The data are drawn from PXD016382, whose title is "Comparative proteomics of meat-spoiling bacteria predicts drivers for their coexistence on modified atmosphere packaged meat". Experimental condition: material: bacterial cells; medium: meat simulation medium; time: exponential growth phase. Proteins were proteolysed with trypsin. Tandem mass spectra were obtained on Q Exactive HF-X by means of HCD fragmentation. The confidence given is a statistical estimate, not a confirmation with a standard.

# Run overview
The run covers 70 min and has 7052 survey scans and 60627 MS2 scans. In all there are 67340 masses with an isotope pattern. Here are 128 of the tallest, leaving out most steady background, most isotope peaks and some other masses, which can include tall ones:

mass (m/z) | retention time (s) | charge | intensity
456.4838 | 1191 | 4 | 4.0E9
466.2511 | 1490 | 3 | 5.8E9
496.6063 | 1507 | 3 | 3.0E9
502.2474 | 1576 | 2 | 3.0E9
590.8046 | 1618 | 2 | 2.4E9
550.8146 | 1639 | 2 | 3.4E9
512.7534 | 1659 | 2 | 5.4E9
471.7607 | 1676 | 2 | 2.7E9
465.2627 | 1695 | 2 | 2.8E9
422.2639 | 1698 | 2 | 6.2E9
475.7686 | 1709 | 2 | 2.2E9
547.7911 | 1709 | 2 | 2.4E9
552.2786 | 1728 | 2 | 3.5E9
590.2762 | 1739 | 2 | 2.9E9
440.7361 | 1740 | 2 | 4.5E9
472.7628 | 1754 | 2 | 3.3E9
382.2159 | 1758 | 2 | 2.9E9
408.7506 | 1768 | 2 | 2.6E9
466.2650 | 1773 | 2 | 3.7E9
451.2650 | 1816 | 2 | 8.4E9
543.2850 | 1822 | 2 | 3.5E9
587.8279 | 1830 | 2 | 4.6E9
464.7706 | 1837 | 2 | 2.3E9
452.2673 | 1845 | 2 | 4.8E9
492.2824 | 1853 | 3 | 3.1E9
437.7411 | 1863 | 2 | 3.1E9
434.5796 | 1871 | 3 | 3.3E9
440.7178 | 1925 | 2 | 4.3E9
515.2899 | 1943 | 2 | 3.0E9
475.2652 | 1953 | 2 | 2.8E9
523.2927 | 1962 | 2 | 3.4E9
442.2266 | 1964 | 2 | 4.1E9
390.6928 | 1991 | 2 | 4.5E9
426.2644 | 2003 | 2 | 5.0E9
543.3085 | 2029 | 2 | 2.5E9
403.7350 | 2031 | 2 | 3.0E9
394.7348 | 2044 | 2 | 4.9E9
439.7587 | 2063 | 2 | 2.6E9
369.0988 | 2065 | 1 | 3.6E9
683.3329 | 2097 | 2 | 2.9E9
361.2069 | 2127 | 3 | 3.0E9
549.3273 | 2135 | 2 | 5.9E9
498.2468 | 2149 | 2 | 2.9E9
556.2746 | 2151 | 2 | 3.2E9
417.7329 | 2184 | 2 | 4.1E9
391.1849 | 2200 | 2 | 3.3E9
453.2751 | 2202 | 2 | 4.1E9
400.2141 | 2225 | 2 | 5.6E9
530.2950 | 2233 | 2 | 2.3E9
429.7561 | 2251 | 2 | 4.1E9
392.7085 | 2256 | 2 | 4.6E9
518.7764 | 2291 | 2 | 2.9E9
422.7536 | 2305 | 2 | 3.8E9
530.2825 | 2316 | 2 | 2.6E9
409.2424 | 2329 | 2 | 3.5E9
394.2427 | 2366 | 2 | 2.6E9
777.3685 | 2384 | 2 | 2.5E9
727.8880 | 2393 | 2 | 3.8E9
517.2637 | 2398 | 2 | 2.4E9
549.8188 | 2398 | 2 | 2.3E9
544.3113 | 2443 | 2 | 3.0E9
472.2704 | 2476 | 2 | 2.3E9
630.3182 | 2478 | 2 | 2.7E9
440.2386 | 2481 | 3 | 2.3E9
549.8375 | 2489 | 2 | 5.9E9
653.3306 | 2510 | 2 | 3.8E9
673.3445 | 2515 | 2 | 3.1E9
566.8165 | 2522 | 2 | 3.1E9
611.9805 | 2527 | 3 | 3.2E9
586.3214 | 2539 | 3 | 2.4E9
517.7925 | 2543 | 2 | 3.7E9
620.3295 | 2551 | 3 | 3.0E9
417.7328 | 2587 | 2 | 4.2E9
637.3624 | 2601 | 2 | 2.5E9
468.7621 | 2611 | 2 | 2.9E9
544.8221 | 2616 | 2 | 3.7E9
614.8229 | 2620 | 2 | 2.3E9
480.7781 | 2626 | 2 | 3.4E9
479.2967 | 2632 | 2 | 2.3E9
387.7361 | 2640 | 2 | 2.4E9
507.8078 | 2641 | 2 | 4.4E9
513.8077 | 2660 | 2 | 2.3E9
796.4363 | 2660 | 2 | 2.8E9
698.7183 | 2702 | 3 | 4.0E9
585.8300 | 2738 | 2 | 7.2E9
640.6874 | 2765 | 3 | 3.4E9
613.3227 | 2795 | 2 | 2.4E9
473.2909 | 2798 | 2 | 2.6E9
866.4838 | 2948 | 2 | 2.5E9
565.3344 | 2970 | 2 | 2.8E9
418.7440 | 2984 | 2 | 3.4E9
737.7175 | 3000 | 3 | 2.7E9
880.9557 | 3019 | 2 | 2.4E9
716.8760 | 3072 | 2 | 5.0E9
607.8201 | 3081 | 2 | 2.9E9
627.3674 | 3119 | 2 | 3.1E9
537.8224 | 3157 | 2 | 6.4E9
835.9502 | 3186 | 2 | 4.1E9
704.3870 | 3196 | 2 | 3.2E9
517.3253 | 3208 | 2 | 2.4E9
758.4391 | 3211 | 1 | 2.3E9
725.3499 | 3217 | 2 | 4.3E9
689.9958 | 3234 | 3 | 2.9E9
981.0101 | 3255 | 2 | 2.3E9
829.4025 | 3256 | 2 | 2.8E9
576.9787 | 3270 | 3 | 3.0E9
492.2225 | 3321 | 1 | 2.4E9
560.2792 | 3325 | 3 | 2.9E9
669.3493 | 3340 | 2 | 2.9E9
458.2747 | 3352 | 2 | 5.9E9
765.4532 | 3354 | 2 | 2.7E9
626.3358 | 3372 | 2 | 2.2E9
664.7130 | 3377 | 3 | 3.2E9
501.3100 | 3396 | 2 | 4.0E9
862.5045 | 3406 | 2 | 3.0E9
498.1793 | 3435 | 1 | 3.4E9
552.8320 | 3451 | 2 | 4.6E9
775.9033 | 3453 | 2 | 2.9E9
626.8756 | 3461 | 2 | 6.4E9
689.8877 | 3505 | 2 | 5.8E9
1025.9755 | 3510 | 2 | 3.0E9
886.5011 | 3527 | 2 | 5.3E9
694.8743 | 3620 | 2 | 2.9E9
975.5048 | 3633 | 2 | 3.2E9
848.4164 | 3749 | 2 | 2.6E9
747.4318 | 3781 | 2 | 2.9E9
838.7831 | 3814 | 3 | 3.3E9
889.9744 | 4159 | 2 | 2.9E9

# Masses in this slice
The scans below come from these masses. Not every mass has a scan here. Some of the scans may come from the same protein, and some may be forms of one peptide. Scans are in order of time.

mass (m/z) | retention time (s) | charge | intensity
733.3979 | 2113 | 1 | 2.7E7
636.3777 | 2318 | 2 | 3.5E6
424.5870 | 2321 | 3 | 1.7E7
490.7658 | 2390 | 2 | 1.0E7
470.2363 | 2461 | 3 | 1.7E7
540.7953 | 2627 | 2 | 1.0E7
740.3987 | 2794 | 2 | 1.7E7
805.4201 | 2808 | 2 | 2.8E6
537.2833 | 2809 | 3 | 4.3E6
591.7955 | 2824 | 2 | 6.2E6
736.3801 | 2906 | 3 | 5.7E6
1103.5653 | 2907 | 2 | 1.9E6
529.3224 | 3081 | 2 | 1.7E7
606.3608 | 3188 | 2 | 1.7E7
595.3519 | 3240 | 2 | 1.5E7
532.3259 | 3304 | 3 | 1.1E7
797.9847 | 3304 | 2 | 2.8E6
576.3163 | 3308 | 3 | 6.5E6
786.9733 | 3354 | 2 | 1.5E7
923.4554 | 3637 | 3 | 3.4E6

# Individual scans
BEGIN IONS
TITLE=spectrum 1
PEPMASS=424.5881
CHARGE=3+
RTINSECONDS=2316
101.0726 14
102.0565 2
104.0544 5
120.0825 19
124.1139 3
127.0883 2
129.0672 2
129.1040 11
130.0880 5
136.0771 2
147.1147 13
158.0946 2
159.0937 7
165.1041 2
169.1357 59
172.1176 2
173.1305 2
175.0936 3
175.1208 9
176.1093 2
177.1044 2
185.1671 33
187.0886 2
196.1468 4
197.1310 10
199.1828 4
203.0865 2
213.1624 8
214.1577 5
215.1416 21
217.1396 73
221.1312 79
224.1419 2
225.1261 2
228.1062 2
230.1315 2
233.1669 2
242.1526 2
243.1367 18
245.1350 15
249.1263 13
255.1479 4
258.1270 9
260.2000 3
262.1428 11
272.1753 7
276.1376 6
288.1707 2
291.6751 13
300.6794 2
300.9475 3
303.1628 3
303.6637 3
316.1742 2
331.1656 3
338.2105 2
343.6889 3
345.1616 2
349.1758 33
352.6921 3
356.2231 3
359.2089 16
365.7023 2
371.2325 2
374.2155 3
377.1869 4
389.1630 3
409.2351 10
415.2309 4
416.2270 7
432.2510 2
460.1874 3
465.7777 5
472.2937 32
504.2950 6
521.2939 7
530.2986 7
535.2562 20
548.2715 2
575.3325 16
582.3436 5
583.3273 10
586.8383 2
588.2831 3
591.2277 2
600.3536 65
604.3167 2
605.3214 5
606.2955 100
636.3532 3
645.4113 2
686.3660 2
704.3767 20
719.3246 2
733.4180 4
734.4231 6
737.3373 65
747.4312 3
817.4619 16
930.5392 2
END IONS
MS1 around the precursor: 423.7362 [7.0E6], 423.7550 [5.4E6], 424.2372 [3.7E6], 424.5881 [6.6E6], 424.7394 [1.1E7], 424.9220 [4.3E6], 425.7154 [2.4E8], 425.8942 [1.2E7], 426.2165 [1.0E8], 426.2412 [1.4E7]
Fragment ions:
102.0565: imm. E
158.0946: y1-17
175.1208: y1
185.1671: a2
213.1624: b2
288.1707: y5^2
343.6889: y6-18^2
352.6921: y6^2
409.2351: y7^2
465.7777: y8^2
504.2950: y4
521.2939: y9-18^2
530.2986: y9^2
575.3325: y5
586.8383: y10^2
686.3660: y6-18
704.3767: y6
817.4619: y7
930.5392: y8
Likeliest peptide: VIEIIEASNKR
Match confidence: 90%
From: 23S rRNA (Uracil(1939)-C(5))-methyltransferase RlmD (rlmD, A0AB35FXE6)

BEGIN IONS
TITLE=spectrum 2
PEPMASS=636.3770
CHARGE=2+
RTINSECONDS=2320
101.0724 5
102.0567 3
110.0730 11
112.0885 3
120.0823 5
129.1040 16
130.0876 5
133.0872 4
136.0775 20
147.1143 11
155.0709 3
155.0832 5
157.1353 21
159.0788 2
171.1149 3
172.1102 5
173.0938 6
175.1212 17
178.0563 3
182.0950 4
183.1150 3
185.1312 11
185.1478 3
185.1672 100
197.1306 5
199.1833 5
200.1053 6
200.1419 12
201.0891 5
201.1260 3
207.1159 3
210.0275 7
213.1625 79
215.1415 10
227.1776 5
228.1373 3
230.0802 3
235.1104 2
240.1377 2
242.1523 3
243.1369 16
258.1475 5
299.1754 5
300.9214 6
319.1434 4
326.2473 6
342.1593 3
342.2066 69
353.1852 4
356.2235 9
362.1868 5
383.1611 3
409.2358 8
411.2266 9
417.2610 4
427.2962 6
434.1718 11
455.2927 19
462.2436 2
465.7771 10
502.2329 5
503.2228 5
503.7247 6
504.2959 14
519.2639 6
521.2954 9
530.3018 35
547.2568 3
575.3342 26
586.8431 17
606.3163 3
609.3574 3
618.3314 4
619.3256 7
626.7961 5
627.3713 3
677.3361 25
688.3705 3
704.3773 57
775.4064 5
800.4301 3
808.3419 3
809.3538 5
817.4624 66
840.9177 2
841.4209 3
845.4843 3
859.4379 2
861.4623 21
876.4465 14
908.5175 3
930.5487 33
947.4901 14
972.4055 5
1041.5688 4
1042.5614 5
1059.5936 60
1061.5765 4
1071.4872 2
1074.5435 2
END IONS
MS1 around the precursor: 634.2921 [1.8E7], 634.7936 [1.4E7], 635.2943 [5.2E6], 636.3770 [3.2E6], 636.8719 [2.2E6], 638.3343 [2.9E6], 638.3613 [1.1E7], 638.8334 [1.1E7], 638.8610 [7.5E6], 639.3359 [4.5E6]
The same neutral mass as scan 1, at another charge and at about the same time. The peaks in common include scan 1's y5, y6, y7, y7^2, y8, y8^2, y9^2 and y10^2.
Fragment ions:
102.0567: imm. E
112.0885: imm. R-17
159.0788: AS internal
173.0938: EA-28 internal
175.1212: y1
185.1672: a2
199.1833: II-28 internal
201.0891: EA internal
213.1625: b2
215.1415: IE-28 internal
227.1776: II internal
243.1369: IE internal
342.2066: b3
356.2235: IEI internal
409.2358: y7^2
417.2610: y3
427.2962: a4
455.2927: b4
465.7771: y8^2
504.2959: y4
521.2954: y9-18^2
530.3018: y9^2
575.3342: y5
586.8431: y10^2
627.3713: precursor-18^2
704.3773: y6
800.4301: y7-17
817.4624: y7
930.5487: y8
1042.5614: y9-17
1059.5936: y9
Likeliest peptide: VIEIIEASNKR
Match confidence: 99%
From: 23S rRNA (Uracil(1939)-C(5))-methyltransferase RlmD (rlmD, A0AB35FXE6)
Further peaks fit a co-eluting peptide: VIIATSANNIEK (2+), giving y1 147.1143, b3 326.2473, y6 688.3705, y7 775.4064, y9 947.4901

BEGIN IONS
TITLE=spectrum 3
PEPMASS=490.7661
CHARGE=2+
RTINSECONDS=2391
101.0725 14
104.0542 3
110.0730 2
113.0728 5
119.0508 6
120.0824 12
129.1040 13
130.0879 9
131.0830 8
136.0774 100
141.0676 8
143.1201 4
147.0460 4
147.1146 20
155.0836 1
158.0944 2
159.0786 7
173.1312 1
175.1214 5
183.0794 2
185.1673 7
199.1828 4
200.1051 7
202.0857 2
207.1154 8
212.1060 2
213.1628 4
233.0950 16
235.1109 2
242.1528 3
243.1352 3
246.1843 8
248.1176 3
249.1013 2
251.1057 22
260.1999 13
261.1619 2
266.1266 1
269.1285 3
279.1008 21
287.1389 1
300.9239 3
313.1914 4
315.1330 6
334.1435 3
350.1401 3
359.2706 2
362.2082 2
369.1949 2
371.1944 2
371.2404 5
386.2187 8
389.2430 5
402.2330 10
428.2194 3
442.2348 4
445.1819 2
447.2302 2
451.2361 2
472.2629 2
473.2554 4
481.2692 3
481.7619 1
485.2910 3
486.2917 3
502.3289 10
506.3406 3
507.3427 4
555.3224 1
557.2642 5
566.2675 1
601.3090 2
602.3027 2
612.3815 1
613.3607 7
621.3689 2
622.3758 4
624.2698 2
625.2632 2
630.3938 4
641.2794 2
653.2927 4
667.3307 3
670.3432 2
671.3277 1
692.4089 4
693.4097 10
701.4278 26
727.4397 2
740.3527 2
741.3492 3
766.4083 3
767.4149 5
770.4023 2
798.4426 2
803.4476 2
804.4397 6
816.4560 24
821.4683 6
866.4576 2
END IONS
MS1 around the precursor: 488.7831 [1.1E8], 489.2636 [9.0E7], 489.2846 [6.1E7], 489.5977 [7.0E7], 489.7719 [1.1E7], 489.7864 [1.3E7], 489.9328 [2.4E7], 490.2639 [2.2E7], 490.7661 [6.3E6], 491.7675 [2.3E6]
Fragment ions:
101.0725: imm. Q
129.1040: y1-18
130.0879: y1-17
136.0774: imm. Y
147.1146: y1
200.1051: AQ internal
242.1528: QL internal
243.1352: LE internal
251.1057: a2
260.1999: y2
279.1008: b2
313.1914: AQL internal
315.1330: DAQ internal
350.1401: b3
371.1944: QLE internal
389.2430: y3
428.2194: DAQL internal
442.2348: AQLE internal
502.3289: y4
612.3815: y5-18
613.3607: y5-17
630.3938: y5
701.4278: y6
798.4426: y7-18
816.4560: y7
Likeliest peptide: YDAQLELK selected as M+1
Match confidence: 99%
From: 23S rRNA (Uracil(1939)-C(5))-methyltransferase RlmD (rlmD, A0AB35FXE6)

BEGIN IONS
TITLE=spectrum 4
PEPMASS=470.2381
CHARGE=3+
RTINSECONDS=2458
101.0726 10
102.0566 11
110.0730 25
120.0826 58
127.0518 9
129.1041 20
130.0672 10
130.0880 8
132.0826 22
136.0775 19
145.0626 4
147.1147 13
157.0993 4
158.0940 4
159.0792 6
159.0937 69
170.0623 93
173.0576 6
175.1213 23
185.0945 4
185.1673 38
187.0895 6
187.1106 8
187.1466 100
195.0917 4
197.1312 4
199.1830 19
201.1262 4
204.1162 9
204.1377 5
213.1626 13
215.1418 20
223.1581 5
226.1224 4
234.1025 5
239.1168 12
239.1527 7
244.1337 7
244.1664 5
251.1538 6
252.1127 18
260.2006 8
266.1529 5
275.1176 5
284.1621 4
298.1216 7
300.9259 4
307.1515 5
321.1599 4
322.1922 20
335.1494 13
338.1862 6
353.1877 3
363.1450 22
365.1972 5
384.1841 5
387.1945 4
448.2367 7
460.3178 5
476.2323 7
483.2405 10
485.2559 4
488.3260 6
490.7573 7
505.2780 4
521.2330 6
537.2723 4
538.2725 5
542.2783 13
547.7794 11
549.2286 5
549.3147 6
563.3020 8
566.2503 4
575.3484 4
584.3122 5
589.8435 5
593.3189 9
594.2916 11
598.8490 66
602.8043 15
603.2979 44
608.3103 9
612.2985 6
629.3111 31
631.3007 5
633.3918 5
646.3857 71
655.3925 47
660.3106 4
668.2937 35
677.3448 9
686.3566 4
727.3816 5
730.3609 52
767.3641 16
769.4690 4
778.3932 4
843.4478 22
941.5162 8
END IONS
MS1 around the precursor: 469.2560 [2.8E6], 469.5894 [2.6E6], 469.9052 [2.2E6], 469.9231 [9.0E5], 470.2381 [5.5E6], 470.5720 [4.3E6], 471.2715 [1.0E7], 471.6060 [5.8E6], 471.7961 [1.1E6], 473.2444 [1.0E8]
Fragment ions:
101.0726: imm. Q
110.0730: imm. H
120.0826: imm. F
136.0775: imm. Y
158.0940: y1-17
159.0937: imm. W
175.1213: y1
252.1127: GGH internal
275.1176: b5-17^2
298.1216: b2-17
321.1599: y2-17
338.1862: y2
365.1972: GGHL internal
485.2559: y3
490.7573: y8^2
542.2783: y4
547.7794: y10^2
549.2286: b5-17
566.2503: b5
602.8043: y11-18^2
603.2979: y11-17^2
629.3111: y5
730.3609: y6
843.4478: y7
Likeliest peptide: WQGGHLTSGFYR
Match confidence: 99%
From: 23S rRNA (Uracil(1939)-C(5))-methyltransferase RlmD (rlmD, A0AB35FXE6)

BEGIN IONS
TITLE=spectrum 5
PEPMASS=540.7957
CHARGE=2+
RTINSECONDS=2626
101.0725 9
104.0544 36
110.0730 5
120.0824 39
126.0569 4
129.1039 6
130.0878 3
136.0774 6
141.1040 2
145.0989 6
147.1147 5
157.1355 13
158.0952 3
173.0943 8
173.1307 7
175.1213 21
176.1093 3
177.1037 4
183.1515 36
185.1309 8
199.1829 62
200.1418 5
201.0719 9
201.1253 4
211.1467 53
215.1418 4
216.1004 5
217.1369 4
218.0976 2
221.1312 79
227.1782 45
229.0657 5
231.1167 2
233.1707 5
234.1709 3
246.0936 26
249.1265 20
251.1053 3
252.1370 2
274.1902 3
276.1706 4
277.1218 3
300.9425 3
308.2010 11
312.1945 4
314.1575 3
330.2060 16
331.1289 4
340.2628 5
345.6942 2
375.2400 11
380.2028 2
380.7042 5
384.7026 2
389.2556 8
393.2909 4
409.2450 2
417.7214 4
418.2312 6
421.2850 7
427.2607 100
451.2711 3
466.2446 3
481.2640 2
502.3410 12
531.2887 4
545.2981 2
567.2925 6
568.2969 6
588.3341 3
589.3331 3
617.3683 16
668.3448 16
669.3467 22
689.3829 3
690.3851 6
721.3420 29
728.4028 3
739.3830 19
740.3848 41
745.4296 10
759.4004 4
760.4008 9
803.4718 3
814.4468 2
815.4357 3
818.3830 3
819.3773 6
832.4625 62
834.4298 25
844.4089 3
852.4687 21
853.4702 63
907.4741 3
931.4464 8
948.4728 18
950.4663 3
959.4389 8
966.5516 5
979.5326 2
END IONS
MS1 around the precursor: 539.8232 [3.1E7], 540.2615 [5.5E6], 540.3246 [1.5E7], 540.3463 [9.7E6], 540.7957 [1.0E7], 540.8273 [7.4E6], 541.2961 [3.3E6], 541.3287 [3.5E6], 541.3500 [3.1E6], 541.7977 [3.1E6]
Fragment ions:
101.0725: imm. Q
120.0824: imm. F
158.0952: y1-17
175.1213: y1
221.1312: a2
231.1167: b2-18
249.1265: b2
276.1706: y2
331.1289: SQD internal
389.2556: y3
481.2640: y8-18^2
502.3410: y4
617.3683: y5
728.4028: y6-17
745.4296: y6
814.4468: y7-18
815.4357: y7-17
832.4625: y7
979.5326: y8
Likeliest peptide: TFSQDILTR
Match confidence: 99%
From: Aminopyrimidine aminohydrolase (tenA, A0AB35G1P1)
Further peaks fit a co-eluting peptide: LLLATTQYR (2+), giving b2 227.1782, b3 340.2628, y3 466.2446, y4 567.2925, y5 668.3448, y6 739.3830, y7 852.4687

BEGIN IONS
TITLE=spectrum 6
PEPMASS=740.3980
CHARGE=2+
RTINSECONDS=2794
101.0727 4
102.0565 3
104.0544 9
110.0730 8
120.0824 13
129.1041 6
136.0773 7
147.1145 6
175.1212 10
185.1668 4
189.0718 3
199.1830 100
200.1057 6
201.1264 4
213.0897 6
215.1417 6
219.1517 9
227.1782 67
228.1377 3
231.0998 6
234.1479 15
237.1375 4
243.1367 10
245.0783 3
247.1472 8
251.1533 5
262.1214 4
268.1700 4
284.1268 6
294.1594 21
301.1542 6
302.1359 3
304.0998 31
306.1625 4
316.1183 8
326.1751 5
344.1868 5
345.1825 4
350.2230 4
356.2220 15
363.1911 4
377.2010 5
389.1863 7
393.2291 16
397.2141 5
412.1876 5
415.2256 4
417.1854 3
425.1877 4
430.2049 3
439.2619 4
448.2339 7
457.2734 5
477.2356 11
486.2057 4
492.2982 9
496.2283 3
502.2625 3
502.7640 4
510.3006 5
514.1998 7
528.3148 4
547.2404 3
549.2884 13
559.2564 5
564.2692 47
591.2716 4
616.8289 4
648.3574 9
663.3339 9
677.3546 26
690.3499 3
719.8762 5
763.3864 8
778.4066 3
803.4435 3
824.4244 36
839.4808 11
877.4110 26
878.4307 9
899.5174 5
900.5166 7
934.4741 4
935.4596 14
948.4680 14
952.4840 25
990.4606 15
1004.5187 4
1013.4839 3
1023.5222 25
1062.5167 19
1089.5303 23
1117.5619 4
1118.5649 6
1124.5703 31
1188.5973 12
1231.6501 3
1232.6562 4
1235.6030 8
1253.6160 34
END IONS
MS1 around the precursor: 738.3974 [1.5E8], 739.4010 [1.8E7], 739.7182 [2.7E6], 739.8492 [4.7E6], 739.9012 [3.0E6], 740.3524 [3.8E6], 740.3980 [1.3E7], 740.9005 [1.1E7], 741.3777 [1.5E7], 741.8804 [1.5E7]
Fragment ions:
101.0727: imm. Q
102.0565: imm. E
120.0824: imm. F
129.1041: y1-18
147.1145: y1
199.1830: a2
200.1057: AQ internal
201.1264: IS internal
213.0897: ET-18 internal
215.1417: LE-28 internal
227.1782: b2
231.0998: ET internal
234.1479: y2
243.1367: LE internal
284.1268: ETA-18 internal
301.1542: TAQ internal
302.1359: ETA internal
326.1751: LET-18 internal
344.1868: LET internal
345.1825: y3-18
356.2220: b3
363.1911: y3
415.2256: LETA internal
439.2619: b4-18
457.2734: b4
477.2356: y4
510.3006: b5-18
528.3148: b5
547.2404: y5-17
564.2692: y5
677.3546: y6
803.4435: b7
824.4244: y7
934.4741: y8-18
935.4596: y8-17
952.4840: y8
1023.5222: y9
1124.5703: y10
1235.6030: y11-18
1253.6160: y11
Likeliest peptide: LLETAQFISNESK
Match confidence: 99%
From: Aminopyrimidine aminohydrolase (tenA, A0AB35G1P1)
Further peaks fit a co-eluting peptide: MGDLNANDVTAAMR (2+), giving y1 175.1212, b2 189.0718, b3 304.0998, y2 306.1625, y3 377.2010, b4 417.1854, y5 549.2884, y6 648.3574, y7 763.3864, y9 948.4680, y10 1062.5167

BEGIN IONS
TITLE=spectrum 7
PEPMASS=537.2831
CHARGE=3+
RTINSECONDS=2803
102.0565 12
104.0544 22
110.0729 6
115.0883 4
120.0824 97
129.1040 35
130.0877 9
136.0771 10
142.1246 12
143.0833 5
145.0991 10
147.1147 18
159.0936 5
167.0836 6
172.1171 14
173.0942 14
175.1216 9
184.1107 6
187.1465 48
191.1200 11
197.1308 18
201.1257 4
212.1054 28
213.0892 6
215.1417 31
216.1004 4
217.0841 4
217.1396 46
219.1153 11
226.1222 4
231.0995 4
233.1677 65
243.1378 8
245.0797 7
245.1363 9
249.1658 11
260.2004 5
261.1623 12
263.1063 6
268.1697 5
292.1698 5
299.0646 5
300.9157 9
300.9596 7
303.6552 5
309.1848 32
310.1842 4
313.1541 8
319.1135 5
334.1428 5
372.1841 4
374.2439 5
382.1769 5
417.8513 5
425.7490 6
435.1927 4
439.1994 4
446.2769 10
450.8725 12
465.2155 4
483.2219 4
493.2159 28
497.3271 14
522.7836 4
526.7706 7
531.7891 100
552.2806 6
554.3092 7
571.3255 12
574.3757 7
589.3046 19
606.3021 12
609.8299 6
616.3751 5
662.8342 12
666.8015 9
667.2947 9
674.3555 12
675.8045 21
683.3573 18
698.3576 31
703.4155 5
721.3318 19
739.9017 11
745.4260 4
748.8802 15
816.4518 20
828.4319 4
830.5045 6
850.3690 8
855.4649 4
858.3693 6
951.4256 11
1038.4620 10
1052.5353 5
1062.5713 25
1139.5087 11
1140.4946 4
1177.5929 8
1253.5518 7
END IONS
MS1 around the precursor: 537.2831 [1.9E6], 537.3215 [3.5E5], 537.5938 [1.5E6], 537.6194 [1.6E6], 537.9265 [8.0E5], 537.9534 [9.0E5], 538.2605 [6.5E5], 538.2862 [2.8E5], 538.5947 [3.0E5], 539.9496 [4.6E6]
Fragment ions:
102.0565: imm. E
120.0824: imm. F
175.1216: y1
187.1465: a2
197.1308: b2-18
215.1417: b2
268.1697: b3-18
334.1428: AFD internal
425.7490: y7^2
435.1927: TAFD internal
446.2769: y4
522.7836: y9-18^2
531.7891: y9^2
574.3757: y5
589.3046: y10^2
662.8342: y11^2
698.3576: y12^2
703.4155: y6
748.8802: y13^2
1062.5713: y9
1177.5929: y10
Likeliest peptide: ITAFDPDFEKGTIR
Match confidence: 90%
From: 23S rRNA (Uracil(1939)-C(5))-methyltransferase RlmD (rlmD, A0AB35FXE6)

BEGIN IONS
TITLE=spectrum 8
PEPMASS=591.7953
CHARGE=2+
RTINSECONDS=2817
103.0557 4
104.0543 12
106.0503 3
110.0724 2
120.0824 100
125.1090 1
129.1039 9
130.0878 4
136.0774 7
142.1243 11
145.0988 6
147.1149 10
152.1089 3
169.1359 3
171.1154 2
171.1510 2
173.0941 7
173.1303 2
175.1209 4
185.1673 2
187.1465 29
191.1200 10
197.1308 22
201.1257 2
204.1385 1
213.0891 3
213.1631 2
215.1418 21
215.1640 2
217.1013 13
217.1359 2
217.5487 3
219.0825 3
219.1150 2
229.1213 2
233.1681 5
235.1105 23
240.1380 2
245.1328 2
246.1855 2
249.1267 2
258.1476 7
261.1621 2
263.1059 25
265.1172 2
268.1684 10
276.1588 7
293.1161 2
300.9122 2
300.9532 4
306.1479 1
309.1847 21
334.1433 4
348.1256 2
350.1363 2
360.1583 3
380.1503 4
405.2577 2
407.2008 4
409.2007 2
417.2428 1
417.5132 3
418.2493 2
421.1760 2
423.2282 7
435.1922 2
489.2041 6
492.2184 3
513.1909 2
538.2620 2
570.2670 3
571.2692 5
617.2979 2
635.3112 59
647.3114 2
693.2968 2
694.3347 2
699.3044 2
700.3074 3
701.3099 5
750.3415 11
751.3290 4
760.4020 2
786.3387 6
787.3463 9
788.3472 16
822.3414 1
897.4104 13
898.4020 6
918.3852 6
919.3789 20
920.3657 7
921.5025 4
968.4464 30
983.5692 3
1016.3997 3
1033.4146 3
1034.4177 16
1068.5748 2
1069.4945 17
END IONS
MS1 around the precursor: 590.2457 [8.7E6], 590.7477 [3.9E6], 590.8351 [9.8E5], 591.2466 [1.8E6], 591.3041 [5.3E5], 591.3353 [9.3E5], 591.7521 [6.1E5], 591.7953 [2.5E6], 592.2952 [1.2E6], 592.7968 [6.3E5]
Against scan 7, this peptide measures about 427.25 Da lighter. The peaks in common include scan 7's b2. Moved by the same mass: that scan's y6 to 276.1588 (y2 here), y9 to 635.3112 (y5 here), y10 to 750.3415 (y6 here).
Fragment ions:
120.0824: imm. F
129.1039: y1-18
130.0878: y1-17
145.0988: TA-28 internal
147.1149: y1
173.0941: TA internal
187.1465: a2
191.1200: AF-28 internal
197.1308: b2-18
213.0891: DP internal
215.1418: b2
219.1150: AF internal
235.1105: FD-28 internal
258.1476: y2-18
263.1059: FD internal
268.1684: b3-18
276.1588: y2
334.1433: AFD internal
360.1583: FDP internal
423.2282: y3
435.1922: TAFD internal
489.2041: PDFE internal
538.2620: y4
617.2979: y5-18
635.3112: y5
750.3415: y6
897.4104: y7
968.4464: y8
1069.4945: y9
Likeliest peptide: ITAFDPDFEK
Match confidence: 99%
From: 23S rRNA (Uracil(1939)-C(5))-methyltransferase RlmD (rlmD, A0AB35FXE6)

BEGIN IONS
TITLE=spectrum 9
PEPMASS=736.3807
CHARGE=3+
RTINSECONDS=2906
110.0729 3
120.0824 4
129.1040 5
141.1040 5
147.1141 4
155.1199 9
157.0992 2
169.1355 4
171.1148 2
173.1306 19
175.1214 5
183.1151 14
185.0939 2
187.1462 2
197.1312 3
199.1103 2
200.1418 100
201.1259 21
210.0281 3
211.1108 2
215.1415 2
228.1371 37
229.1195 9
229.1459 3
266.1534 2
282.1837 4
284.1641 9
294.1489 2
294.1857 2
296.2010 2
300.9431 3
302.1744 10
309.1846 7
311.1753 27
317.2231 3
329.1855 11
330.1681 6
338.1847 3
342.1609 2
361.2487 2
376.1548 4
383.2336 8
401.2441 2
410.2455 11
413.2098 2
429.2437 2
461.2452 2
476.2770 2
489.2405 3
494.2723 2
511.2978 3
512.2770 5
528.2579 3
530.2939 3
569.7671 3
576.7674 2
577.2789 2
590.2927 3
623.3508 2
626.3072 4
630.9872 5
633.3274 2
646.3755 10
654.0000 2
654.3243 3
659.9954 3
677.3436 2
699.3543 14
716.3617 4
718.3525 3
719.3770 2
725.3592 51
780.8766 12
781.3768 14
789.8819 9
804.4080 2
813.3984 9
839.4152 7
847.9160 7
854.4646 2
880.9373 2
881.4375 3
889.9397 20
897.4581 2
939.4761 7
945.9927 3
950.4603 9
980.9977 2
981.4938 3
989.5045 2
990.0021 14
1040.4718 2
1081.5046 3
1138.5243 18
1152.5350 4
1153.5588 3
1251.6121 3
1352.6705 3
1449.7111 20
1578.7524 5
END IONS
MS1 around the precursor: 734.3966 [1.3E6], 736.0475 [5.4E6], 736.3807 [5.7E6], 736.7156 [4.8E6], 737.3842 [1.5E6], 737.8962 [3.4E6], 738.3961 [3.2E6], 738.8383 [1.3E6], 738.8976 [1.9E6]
Fragment ions:
110.0729: imm. H
171.1148: IG internal
173.1306: TV-28 internal
175.1214: y1
183.1151: TV-18 internal
187.1462: IT-28 internal
197.1312: IT-18 internal
199.1103: PT internal
200.1418: a2
201.1259: TV internal
211.1108: b2-17
215.1415: IT internal
228.1371: b2
229.1195: VE internal
284.1641: TVT-18 internal
302.1744: TVT internal
311.1753: b3-18
329.1855: b3
330.1681: TVE internal
338.1847: y2
401.2441: TVTV internal
410.2455: b4-18
511.2978: b5-18
512.2770: b5-17
569.7671: y9^2
626.3072: y10^2
699.3543: y5
725.3592: y12^2
780.8766: y13-18^2
781.3768: y13-18^2+i
789.8819: y13^2
813.3984: y6
839.4152: y14^2
854.4646: b8
880.9373: y15-18^2
881.4375: y15-18^2+i
889.9397: y15^2
939.4761: y16^2
950.4603: y7
980.9977: y17-18^2
981.4938: y17-17^2
990.0021: y17^2
1081.5046: y8
1138.5243: y9
1251.6121: y10
1449.7111: y12
1578.7524: y13
Likeliest peptide: NITVTVEPTIGMHNPTYYR selected as M+1
Match confidence: 99%
From: 23S rRNA (Uracil(1939)-C(5))-methyltransferase RlmD (rlmD, A0AB35FXE6)

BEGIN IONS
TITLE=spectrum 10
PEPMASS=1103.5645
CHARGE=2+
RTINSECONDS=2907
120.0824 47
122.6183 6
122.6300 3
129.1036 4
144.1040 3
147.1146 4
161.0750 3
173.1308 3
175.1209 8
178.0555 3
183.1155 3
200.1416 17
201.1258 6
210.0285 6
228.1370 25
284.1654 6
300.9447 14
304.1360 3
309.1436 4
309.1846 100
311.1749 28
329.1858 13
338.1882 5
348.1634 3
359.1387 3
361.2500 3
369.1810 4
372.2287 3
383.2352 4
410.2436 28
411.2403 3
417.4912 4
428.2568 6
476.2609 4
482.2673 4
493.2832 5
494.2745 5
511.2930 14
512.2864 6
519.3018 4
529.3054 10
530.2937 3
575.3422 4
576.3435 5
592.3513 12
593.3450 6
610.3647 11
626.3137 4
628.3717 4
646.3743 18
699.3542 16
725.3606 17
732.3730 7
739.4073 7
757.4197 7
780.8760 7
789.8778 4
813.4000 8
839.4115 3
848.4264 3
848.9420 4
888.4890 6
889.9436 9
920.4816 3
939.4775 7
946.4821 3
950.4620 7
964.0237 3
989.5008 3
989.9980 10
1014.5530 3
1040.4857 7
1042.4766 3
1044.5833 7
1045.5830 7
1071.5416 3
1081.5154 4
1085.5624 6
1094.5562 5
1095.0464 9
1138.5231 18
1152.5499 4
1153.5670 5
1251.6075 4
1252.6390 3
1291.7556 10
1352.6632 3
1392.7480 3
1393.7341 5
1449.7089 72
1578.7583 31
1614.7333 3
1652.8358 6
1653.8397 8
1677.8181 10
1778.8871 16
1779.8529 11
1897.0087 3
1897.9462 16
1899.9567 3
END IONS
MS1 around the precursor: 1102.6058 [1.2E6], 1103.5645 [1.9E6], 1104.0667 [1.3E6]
Fragment ions:
173.1308: TV-28 internal
175.1209: y1
183.1155: TV-18 internal
200.1416: a2
201.1258: TV internal
228.1370: b2
311.1749: b3-18
329.1858: b3
338.1882: y2
410.2436: b4-18
428.2568: b4
511.2930: b5-18
529.3054: b5
610.3647: b6-18
626.3137: y10^2
628.3717: b6
699.3542: y5
725.3606: y12^2
739.4073: b7-18
757.4197: b7
780.8760: y13-18^2
789.8778: y13^2
813.4000: y6
839.4115: y14^2
889.9436: y15^2
939.4775: y16^2
950.4620: y7
989.9980: y17^2
1081.5154: y8
1094.5562: precursor-18^2
1095.0464: precursor-17^2
1138.5231: y9
1251.6075: y10
1352.6632: y11
1393.7341: b13
1449.7089: y12
1578.7583: y13
1677.8181: y14
1778.8871: y15
Likeliest peptide: NITVTVEPTIGMHNPTYYR
Match confidence: 99%
From: 23S rRNA (Uracil(1939)-C(5))-methyltransferase RlmD (rlmD, A0AB35FXE6)

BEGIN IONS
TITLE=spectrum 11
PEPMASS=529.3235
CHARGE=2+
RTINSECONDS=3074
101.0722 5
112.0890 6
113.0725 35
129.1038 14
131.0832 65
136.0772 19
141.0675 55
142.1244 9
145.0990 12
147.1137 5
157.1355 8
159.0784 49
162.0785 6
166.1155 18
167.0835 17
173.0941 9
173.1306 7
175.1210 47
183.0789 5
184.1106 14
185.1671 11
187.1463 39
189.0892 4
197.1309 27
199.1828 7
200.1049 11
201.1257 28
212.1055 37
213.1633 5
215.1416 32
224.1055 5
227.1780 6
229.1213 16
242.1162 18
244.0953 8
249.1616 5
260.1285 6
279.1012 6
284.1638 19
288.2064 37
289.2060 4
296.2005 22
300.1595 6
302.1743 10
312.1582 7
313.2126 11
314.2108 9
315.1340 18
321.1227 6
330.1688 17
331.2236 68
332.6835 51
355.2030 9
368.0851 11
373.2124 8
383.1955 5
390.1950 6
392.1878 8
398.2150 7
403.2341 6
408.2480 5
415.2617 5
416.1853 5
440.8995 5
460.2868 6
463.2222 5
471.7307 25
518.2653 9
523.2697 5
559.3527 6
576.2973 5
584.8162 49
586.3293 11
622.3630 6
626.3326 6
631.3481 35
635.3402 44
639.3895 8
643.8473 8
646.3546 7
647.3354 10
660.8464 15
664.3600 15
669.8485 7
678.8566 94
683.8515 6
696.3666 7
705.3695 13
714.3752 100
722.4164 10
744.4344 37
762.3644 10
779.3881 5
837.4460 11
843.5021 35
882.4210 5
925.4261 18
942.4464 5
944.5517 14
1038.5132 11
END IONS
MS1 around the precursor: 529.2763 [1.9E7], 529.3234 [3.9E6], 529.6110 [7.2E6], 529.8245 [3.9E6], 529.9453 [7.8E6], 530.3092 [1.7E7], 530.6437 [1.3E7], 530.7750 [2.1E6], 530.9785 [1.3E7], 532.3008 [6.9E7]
Fragment ions:
112.0890: imm. R-17
175.1210: y1
187.1463: a2
197.1309: b2-18
215.1416: b2
288.2064: y2
296.2005: b3-18
314.2108: b3
403.2341: y3
518.2653: y4
631.3481: y5
744.4344: y6
843.5021: y7
944.5517: y8
Likeliest peptide: ITVIIDDIR
Match confidence: 99%
From: 23S rRNA (Uracil(1939)-C(5))-methyltransferase RlmD (rlmD, A0AB35FXE6)
Further peaks fit a co-eluting peptide: KLPSVNIDYVEAIK (3+), giving y1 147.1137, y5 559.3527, b6 639.3895, y6 722.4164, y7 837.4460

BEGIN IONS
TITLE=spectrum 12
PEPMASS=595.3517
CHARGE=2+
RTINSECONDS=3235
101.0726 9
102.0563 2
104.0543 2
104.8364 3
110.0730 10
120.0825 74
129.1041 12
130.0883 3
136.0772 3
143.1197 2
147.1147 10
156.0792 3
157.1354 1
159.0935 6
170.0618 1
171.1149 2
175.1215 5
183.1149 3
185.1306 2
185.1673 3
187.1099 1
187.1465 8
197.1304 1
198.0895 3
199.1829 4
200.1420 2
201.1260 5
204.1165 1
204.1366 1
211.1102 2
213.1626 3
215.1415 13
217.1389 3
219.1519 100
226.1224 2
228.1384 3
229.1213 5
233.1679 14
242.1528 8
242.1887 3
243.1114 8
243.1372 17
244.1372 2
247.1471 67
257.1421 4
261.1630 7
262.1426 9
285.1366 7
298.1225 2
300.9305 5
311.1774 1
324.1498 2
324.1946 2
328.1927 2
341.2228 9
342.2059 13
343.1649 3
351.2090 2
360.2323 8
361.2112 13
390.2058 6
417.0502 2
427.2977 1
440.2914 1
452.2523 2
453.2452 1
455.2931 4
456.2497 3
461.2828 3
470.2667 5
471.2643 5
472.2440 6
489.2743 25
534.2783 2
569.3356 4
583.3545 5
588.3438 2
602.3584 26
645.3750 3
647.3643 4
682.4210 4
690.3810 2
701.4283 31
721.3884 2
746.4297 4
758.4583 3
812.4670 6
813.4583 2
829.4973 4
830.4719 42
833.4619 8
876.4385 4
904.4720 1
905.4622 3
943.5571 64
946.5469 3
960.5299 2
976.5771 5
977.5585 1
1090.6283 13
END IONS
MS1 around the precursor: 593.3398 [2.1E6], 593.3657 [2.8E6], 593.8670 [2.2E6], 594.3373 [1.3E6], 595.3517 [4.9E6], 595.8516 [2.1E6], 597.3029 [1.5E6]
Fragment ions:
101.0726: imm. Q
102.0563: imm. E
120.0825: imm. F
129.1041: y1-18
130.0883: y1-17
147.1147: y1
185.1673: VI-28 internal
200.1420: QV-28 internal
201.1260: EV-28 internal
211.1102: EV-18 internal
213.1626: VI internal
215.1415: LE-28 internal
219.1519: a2
228.1384: QV internal
229.1213: EV internal
233.1679: FL-28 internal
242.1528: IQ internal
243.1372: LE internal
247.1471: b2
261.1630: FL internal
262.1426: y2
324.1946: LEV-18 internal
341.2228: VIQ internal
342.2059: LEV internal
343.1649: QVD internal
360.2323: b3
361.2112: y3
390.2058: FLE internal
440.2914: VIQV internal
455.2931: LEVI internal
456.2497: IQVD internal
461.2828: a4
470.2667: EVIQ internal
471.2643: b4-18
472.2440: y4-17
489.2743: b4
588.3438: b5
602.3584: y5
701.4283: b6
812.4670: b7-17
829.4973: b7
830.4719: y7
943.5571: y8
1090.6283: y9
Likeliest peptide: VFLEVIQVDK
Match confidence: 99%
From: 23S rRNA (Uracil(1939)-C(5))-methyltransferase RlmD (rlmD, A0AB35FXE6)

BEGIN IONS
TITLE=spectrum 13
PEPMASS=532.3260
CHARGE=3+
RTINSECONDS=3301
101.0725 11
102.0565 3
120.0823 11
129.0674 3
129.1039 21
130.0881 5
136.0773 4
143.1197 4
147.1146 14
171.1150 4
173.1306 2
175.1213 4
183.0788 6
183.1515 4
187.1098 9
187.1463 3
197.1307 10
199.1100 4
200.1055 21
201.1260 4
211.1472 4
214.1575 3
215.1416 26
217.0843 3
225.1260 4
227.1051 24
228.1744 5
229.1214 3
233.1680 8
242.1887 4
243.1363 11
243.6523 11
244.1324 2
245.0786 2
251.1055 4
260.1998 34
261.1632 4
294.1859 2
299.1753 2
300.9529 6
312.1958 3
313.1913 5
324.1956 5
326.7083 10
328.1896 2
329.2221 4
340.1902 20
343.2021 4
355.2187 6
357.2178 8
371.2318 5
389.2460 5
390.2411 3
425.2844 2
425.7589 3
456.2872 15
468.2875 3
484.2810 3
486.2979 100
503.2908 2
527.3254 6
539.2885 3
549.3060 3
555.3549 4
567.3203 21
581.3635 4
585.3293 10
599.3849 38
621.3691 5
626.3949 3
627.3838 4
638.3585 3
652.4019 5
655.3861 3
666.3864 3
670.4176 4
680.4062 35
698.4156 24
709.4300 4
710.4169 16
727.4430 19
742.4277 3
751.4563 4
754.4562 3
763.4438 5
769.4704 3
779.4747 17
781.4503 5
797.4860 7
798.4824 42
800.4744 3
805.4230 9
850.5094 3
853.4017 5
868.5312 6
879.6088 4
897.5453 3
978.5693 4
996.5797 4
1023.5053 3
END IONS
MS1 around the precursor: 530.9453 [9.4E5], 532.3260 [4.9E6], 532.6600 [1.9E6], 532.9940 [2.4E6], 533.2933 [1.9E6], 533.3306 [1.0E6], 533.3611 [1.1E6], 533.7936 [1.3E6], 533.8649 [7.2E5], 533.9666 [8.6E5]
Fragment ions:
101.0725: imm. Q
102.0565: a1
129.1039: y1-18
130.0881: y1-17
143.1197: VA-28 internal
147.1146: y1
171.1150: VA internal
183.1515: LP-28 internal
199.1100: PE-28 internal
200.1055: AQ internal
201.1260: DI-28 internal
211.1472: LP internal
215.1416: a2
225.1260: b2-18
227.1051: PE internal
228.1744: VK internal
229.1214: DI internal
242.1887: y2-18
243.1363: b2
243.6523: y4^2
244.1324: KD internal
260.1998: y2
299.1753: VAQ internal
313.1913: AQL internal
324.1956: b3-18
328.1896: DIV internal
340.1902: LPE internal
343.2021: VKD internal
355.2187: y6-18^2
357.2178: KDI internal
371.2318: y3-18
389.2460: y3
390.2411: b7-18^2
425.7589: b8-18^2
456.2872: IVKD internal
468.2875: y4-18
486.2979: y4
567.3203: b5-18
585.3293: b5
599.3849: y5
627.3838: y11^2
670.4176: a6
680.4062: b6-18
698.4156: b6
709.4300: y6-18
710.4169: y6-17
727.4430: y6
779.4747: b7-18
781.4503: y7-17
797.4860: b7
798.4824: y7
850.5094: b8-18
868.5312: b8
897.5453: y8
978.5693: b9-18
996.5797: b9
Likeliest peptide: EIVKDIVAQLPEIK
Match confidence: 99%
From: 23S rRNA (Uracil(1939)-C(5))-methyltransferase RlmD (rlmD, A0AB35FXE6)

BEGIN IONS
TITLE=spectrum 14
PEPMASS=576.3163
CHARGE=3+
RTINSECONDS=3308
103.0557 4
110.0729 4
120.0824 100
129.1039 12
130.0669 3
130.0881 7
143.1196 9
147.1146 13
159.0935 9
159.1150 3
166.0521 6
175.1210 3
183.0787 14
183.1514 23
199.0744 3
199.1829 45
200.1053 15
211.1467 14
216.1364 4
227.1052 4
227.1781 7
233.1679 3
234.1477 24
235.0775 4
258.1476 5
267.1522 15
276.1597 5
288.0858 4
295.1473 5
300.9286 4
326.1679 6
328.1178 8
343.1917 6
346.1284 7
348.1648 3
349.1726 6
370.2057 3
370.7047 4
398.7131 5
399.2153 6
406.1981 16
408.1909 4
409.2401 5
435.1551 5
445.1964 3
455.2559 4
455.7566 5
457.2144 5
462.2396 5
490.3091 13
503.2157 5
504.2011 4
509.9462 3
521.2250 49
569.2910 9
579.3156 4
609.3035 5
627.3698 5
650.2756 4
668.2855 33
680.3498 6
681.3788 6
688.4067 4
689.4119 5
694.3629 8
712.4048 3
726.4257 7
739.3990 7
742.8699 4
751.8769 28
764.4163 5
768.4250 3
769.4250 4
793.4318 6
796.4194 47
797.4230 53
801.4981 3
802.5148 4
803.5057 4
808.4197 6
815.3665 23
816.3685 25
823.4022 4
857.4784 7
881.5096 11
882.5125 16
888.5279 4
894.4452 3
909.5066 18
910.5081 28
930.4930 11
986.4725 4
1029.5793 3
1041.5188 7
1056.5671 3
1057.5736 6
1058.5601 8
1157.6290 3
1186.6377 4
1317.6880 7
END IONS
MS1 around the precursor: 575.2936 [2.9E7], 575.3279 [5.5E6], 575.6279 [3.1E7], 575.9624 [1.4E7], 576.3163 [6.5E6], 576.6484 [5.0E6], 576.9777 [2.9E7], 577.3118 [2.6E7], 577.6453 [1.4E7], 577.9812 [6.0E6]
Fragment ions:
110.0729: imm. H
120.0824: imm. F
129.1039: y1-18
130.0881: y1-17
147.1146: y1
183.0787: b2-17
200.1053: b2
490.3091: y4
509.9462: y13^3
627.3698: y5
764.4163: y13^2
857.4784: y7
1186.6377: y10
1317.6880: y11
Likeliest peptide: AQPIMDTIMVHPFVK
Match confidence: 90%
From: Aminopyrimidine aminohydrolase (tenA, A0AB35G1P1)
Further peaks fit a co-eluting peptide: LIDTEVQHLAFWEK (3+), giving b2 227.1781, y2 276.1597, y3 462.2396, y5 680.3498, y6 793.4318, y7 930.4930, y8 1058.5601, y9 1157.6290

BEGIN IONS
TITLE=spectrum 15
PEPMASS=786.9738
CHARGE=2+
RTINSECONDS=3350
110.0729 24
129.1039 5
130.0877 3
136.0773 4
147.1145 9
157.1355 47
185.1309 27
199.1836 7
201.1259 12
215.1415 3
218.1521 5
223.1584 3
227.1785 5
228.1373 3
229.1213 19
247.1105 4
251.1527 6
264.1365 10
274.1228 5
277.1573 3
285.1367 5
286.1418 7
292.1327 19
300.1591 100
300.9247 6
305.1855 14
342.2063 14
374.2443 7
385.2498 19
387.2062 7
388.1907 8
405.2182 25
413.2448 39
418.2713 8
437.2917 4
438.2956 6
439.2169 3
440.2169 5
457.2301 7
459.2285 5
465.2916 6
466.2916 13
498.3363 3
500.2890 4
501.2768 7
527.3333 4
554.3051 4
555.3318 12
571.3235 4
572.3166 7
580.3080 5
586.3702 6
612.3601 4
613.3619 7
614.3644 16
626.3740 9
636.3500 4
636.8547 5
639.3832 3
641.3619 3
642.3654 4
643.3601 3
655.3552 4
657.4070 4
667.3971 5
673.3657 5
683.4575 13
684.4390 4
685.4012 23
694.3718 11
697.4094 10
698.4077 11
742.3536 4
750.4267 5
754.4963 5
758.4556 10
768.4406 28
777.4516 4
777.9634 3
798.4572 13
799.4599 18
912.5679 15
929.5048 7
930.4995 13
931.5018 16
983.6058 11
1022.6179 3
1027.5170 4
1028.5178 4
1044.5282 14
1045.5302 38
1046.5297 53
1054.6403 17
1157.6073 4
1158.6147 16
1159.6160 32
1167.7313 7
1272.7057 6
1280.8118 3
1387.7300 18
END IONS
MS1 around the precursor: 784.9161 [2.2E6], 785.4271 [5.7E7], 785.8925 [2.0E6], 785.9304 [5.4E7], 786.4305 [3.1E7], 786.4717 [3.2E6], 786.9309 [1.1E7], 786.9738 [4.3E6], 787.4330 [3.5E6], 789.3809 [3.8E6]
Fragment ions:
129.1039: y1-18
130.0877: y1-17
136.0773: imm. Y
147.1145: y1
264.1365: a2
274.1228: b2-18
292.1327: b2
374.2443: y3
387.2062: b3-18
388.1907: b3-17
405.2182: b3
500.2890: b4-18
501.2768: b4-17
571.3235: b5-18
572.3166: b5-17
642.3654: b6-18
643.3601: b6-17
683.4575: y6
754.4963: y7
777.9634: precursor-17^2
912.5679: y9
983.6058: y10
1054.6403: y11
1167.7313: y12
1280.8118: y13
Likeliest peptide: QYLIAAGTAPLVNLK selected as M+1
Match confidence: 99%
From: 23S rRNA (Uracil(1939)-C(5))-methyltransferase RlmD (rlmD, A0AB35FXE6)

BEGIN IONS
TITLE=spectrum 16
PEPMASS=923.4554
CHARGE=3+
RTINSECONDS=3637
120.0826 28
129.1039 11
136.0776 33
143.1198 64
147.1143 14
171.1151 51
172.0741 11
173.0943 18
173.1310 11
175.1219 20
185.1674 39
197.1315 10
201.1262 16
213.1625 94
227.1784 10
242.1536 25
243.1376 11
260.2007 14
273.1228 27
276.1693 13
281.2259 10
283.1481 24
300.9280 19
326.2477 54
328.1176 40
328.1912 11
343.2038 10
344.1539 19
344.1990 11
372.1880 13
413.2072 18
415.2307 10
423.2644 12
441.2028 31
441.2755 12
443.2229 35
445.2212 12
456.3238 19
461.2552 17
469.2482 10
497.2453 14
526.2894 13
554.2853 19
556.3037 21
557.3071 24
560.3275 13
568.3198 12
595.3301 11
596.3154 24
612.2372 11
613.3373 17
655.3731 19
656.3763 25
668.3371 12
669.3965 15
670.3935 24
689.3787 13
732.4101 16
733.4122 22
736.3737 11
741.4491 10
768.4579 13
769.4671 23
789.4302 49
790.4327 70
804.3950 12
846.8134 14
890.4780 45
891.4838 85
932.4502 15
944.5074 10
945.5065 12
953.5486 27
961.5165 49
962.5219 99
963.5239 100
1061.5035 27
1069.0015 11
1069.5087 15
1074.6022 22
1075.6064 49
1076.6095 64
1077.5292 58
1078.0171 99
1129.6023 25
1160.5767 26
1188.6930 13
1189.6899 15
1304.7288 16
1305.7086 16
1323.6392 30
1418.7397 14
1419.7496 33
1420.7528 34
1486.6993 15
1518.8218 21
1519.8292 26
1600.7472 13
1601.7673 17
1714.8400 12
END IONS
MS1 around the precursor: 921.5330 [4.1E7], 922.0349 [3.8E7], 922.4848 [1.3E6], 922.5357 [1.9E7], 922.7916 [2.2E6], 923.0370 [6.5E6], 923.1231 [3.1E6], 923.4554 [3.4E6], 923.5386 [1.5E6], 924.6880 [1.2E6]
Fragment ions:
129.1039: y1-18
136.0776: imm. Y
143.1198: a2
147.1143: y1
171.1151: b2
242.1536: b3
260.2007: y2
343.2038: b4
423.2644: y3
497.2453: b6-17
560.3275: y4
595.3301: b7-18
596.3154: b7-17
613.3373: b7
689.3787: y5
804.3950: y6
932.4502: y7
1061.5035: y8
1069.0015: y17-17^2
1069.5087: y17-17^2+i
1077.5292: y17^2
1160.5767: y9
1323.6392: y10
1486.6993: y11
1600.7472: y12
Likeliest peptide: GIATGNVPDDILNYYVEQDEHYLK selected as M+2
Match confidence: 60%
Could also be: GIATGNVPDDILN[Deamidated]YYVEQDEHYLK selected as M+1 (35%)
From: Aminopyrimidine aminohydrolase (tenA, A0AB35G1P1)

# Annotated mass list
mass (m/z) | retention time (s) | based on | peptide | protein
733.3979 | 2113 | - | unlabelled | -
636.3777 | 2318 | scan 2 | VIEIIEASNKR | rlmD
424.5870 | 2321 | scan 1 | VIEIIEASNKR | rlmD
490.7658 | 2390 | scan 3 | YDAQLELK selected as M+1 | rlmD
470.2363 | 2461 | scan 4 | WQGGHLTSGFYR | rlmD
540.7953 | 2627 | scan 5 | TFSQDILTR | tenA
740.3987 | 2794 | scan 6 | LLETAQFISNESK | tenA
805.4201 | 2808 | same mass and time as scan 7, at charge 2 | ITAFDPDFEKGTIR | rlmD
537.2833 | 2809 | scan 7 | ITAFDPDFEKGTIR | rlmD
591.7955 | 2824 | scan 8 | ITAFDPDFEK | rlmD
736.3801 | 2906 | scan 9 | NITVTVEPTIGMHNPTYYR selected as M+1 | rlmD
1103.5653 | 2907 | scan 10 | NITVTVEPTIGMHNPTYYR | rlmD
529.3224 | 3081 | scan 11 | ITVIIDDIR | rlmD
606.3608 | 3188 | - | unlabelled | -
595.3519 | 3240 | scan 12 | VFLEVIQVDK | rlmD
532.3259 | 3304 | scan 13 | EIVKDIVAQLPEIK | rlmD
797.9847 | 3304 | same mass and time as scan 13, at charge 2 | EIVKDIVAQLPEIK | rlmD
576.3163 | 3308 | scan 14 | AQPIMDTIMVHPFVK | tenA
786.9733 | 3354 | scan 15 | QYLIAAGTAPLVNLK selected as M+1 | rlmD
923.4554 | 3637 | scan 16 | GIATGNVPDDILNYYVEQDEHYLK selected as M+2 (uncertain) | tenA

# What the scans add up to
- Scans 1, 2, 3, 4, 7, 8, 9, 10, 11, 12, 13 and 15: 10 peptides of 23S rRNA (Uracil(1939)-C(5))-methyltransferase RlmD (rlmD, A0AB35FXE6). These scans cover residues 14-22, 48-57, 64-74, 80-102, 114-132, 141-152, 187-200 and 229-242 of its 458 residues.
- Scans 5, 6, 14 and 16: 4 peptides of Aminopyrimidine aminohydrolase (tenA, A0AB35G1P1). These scans cover residues 2-49 and 71-83 of its 222 residues.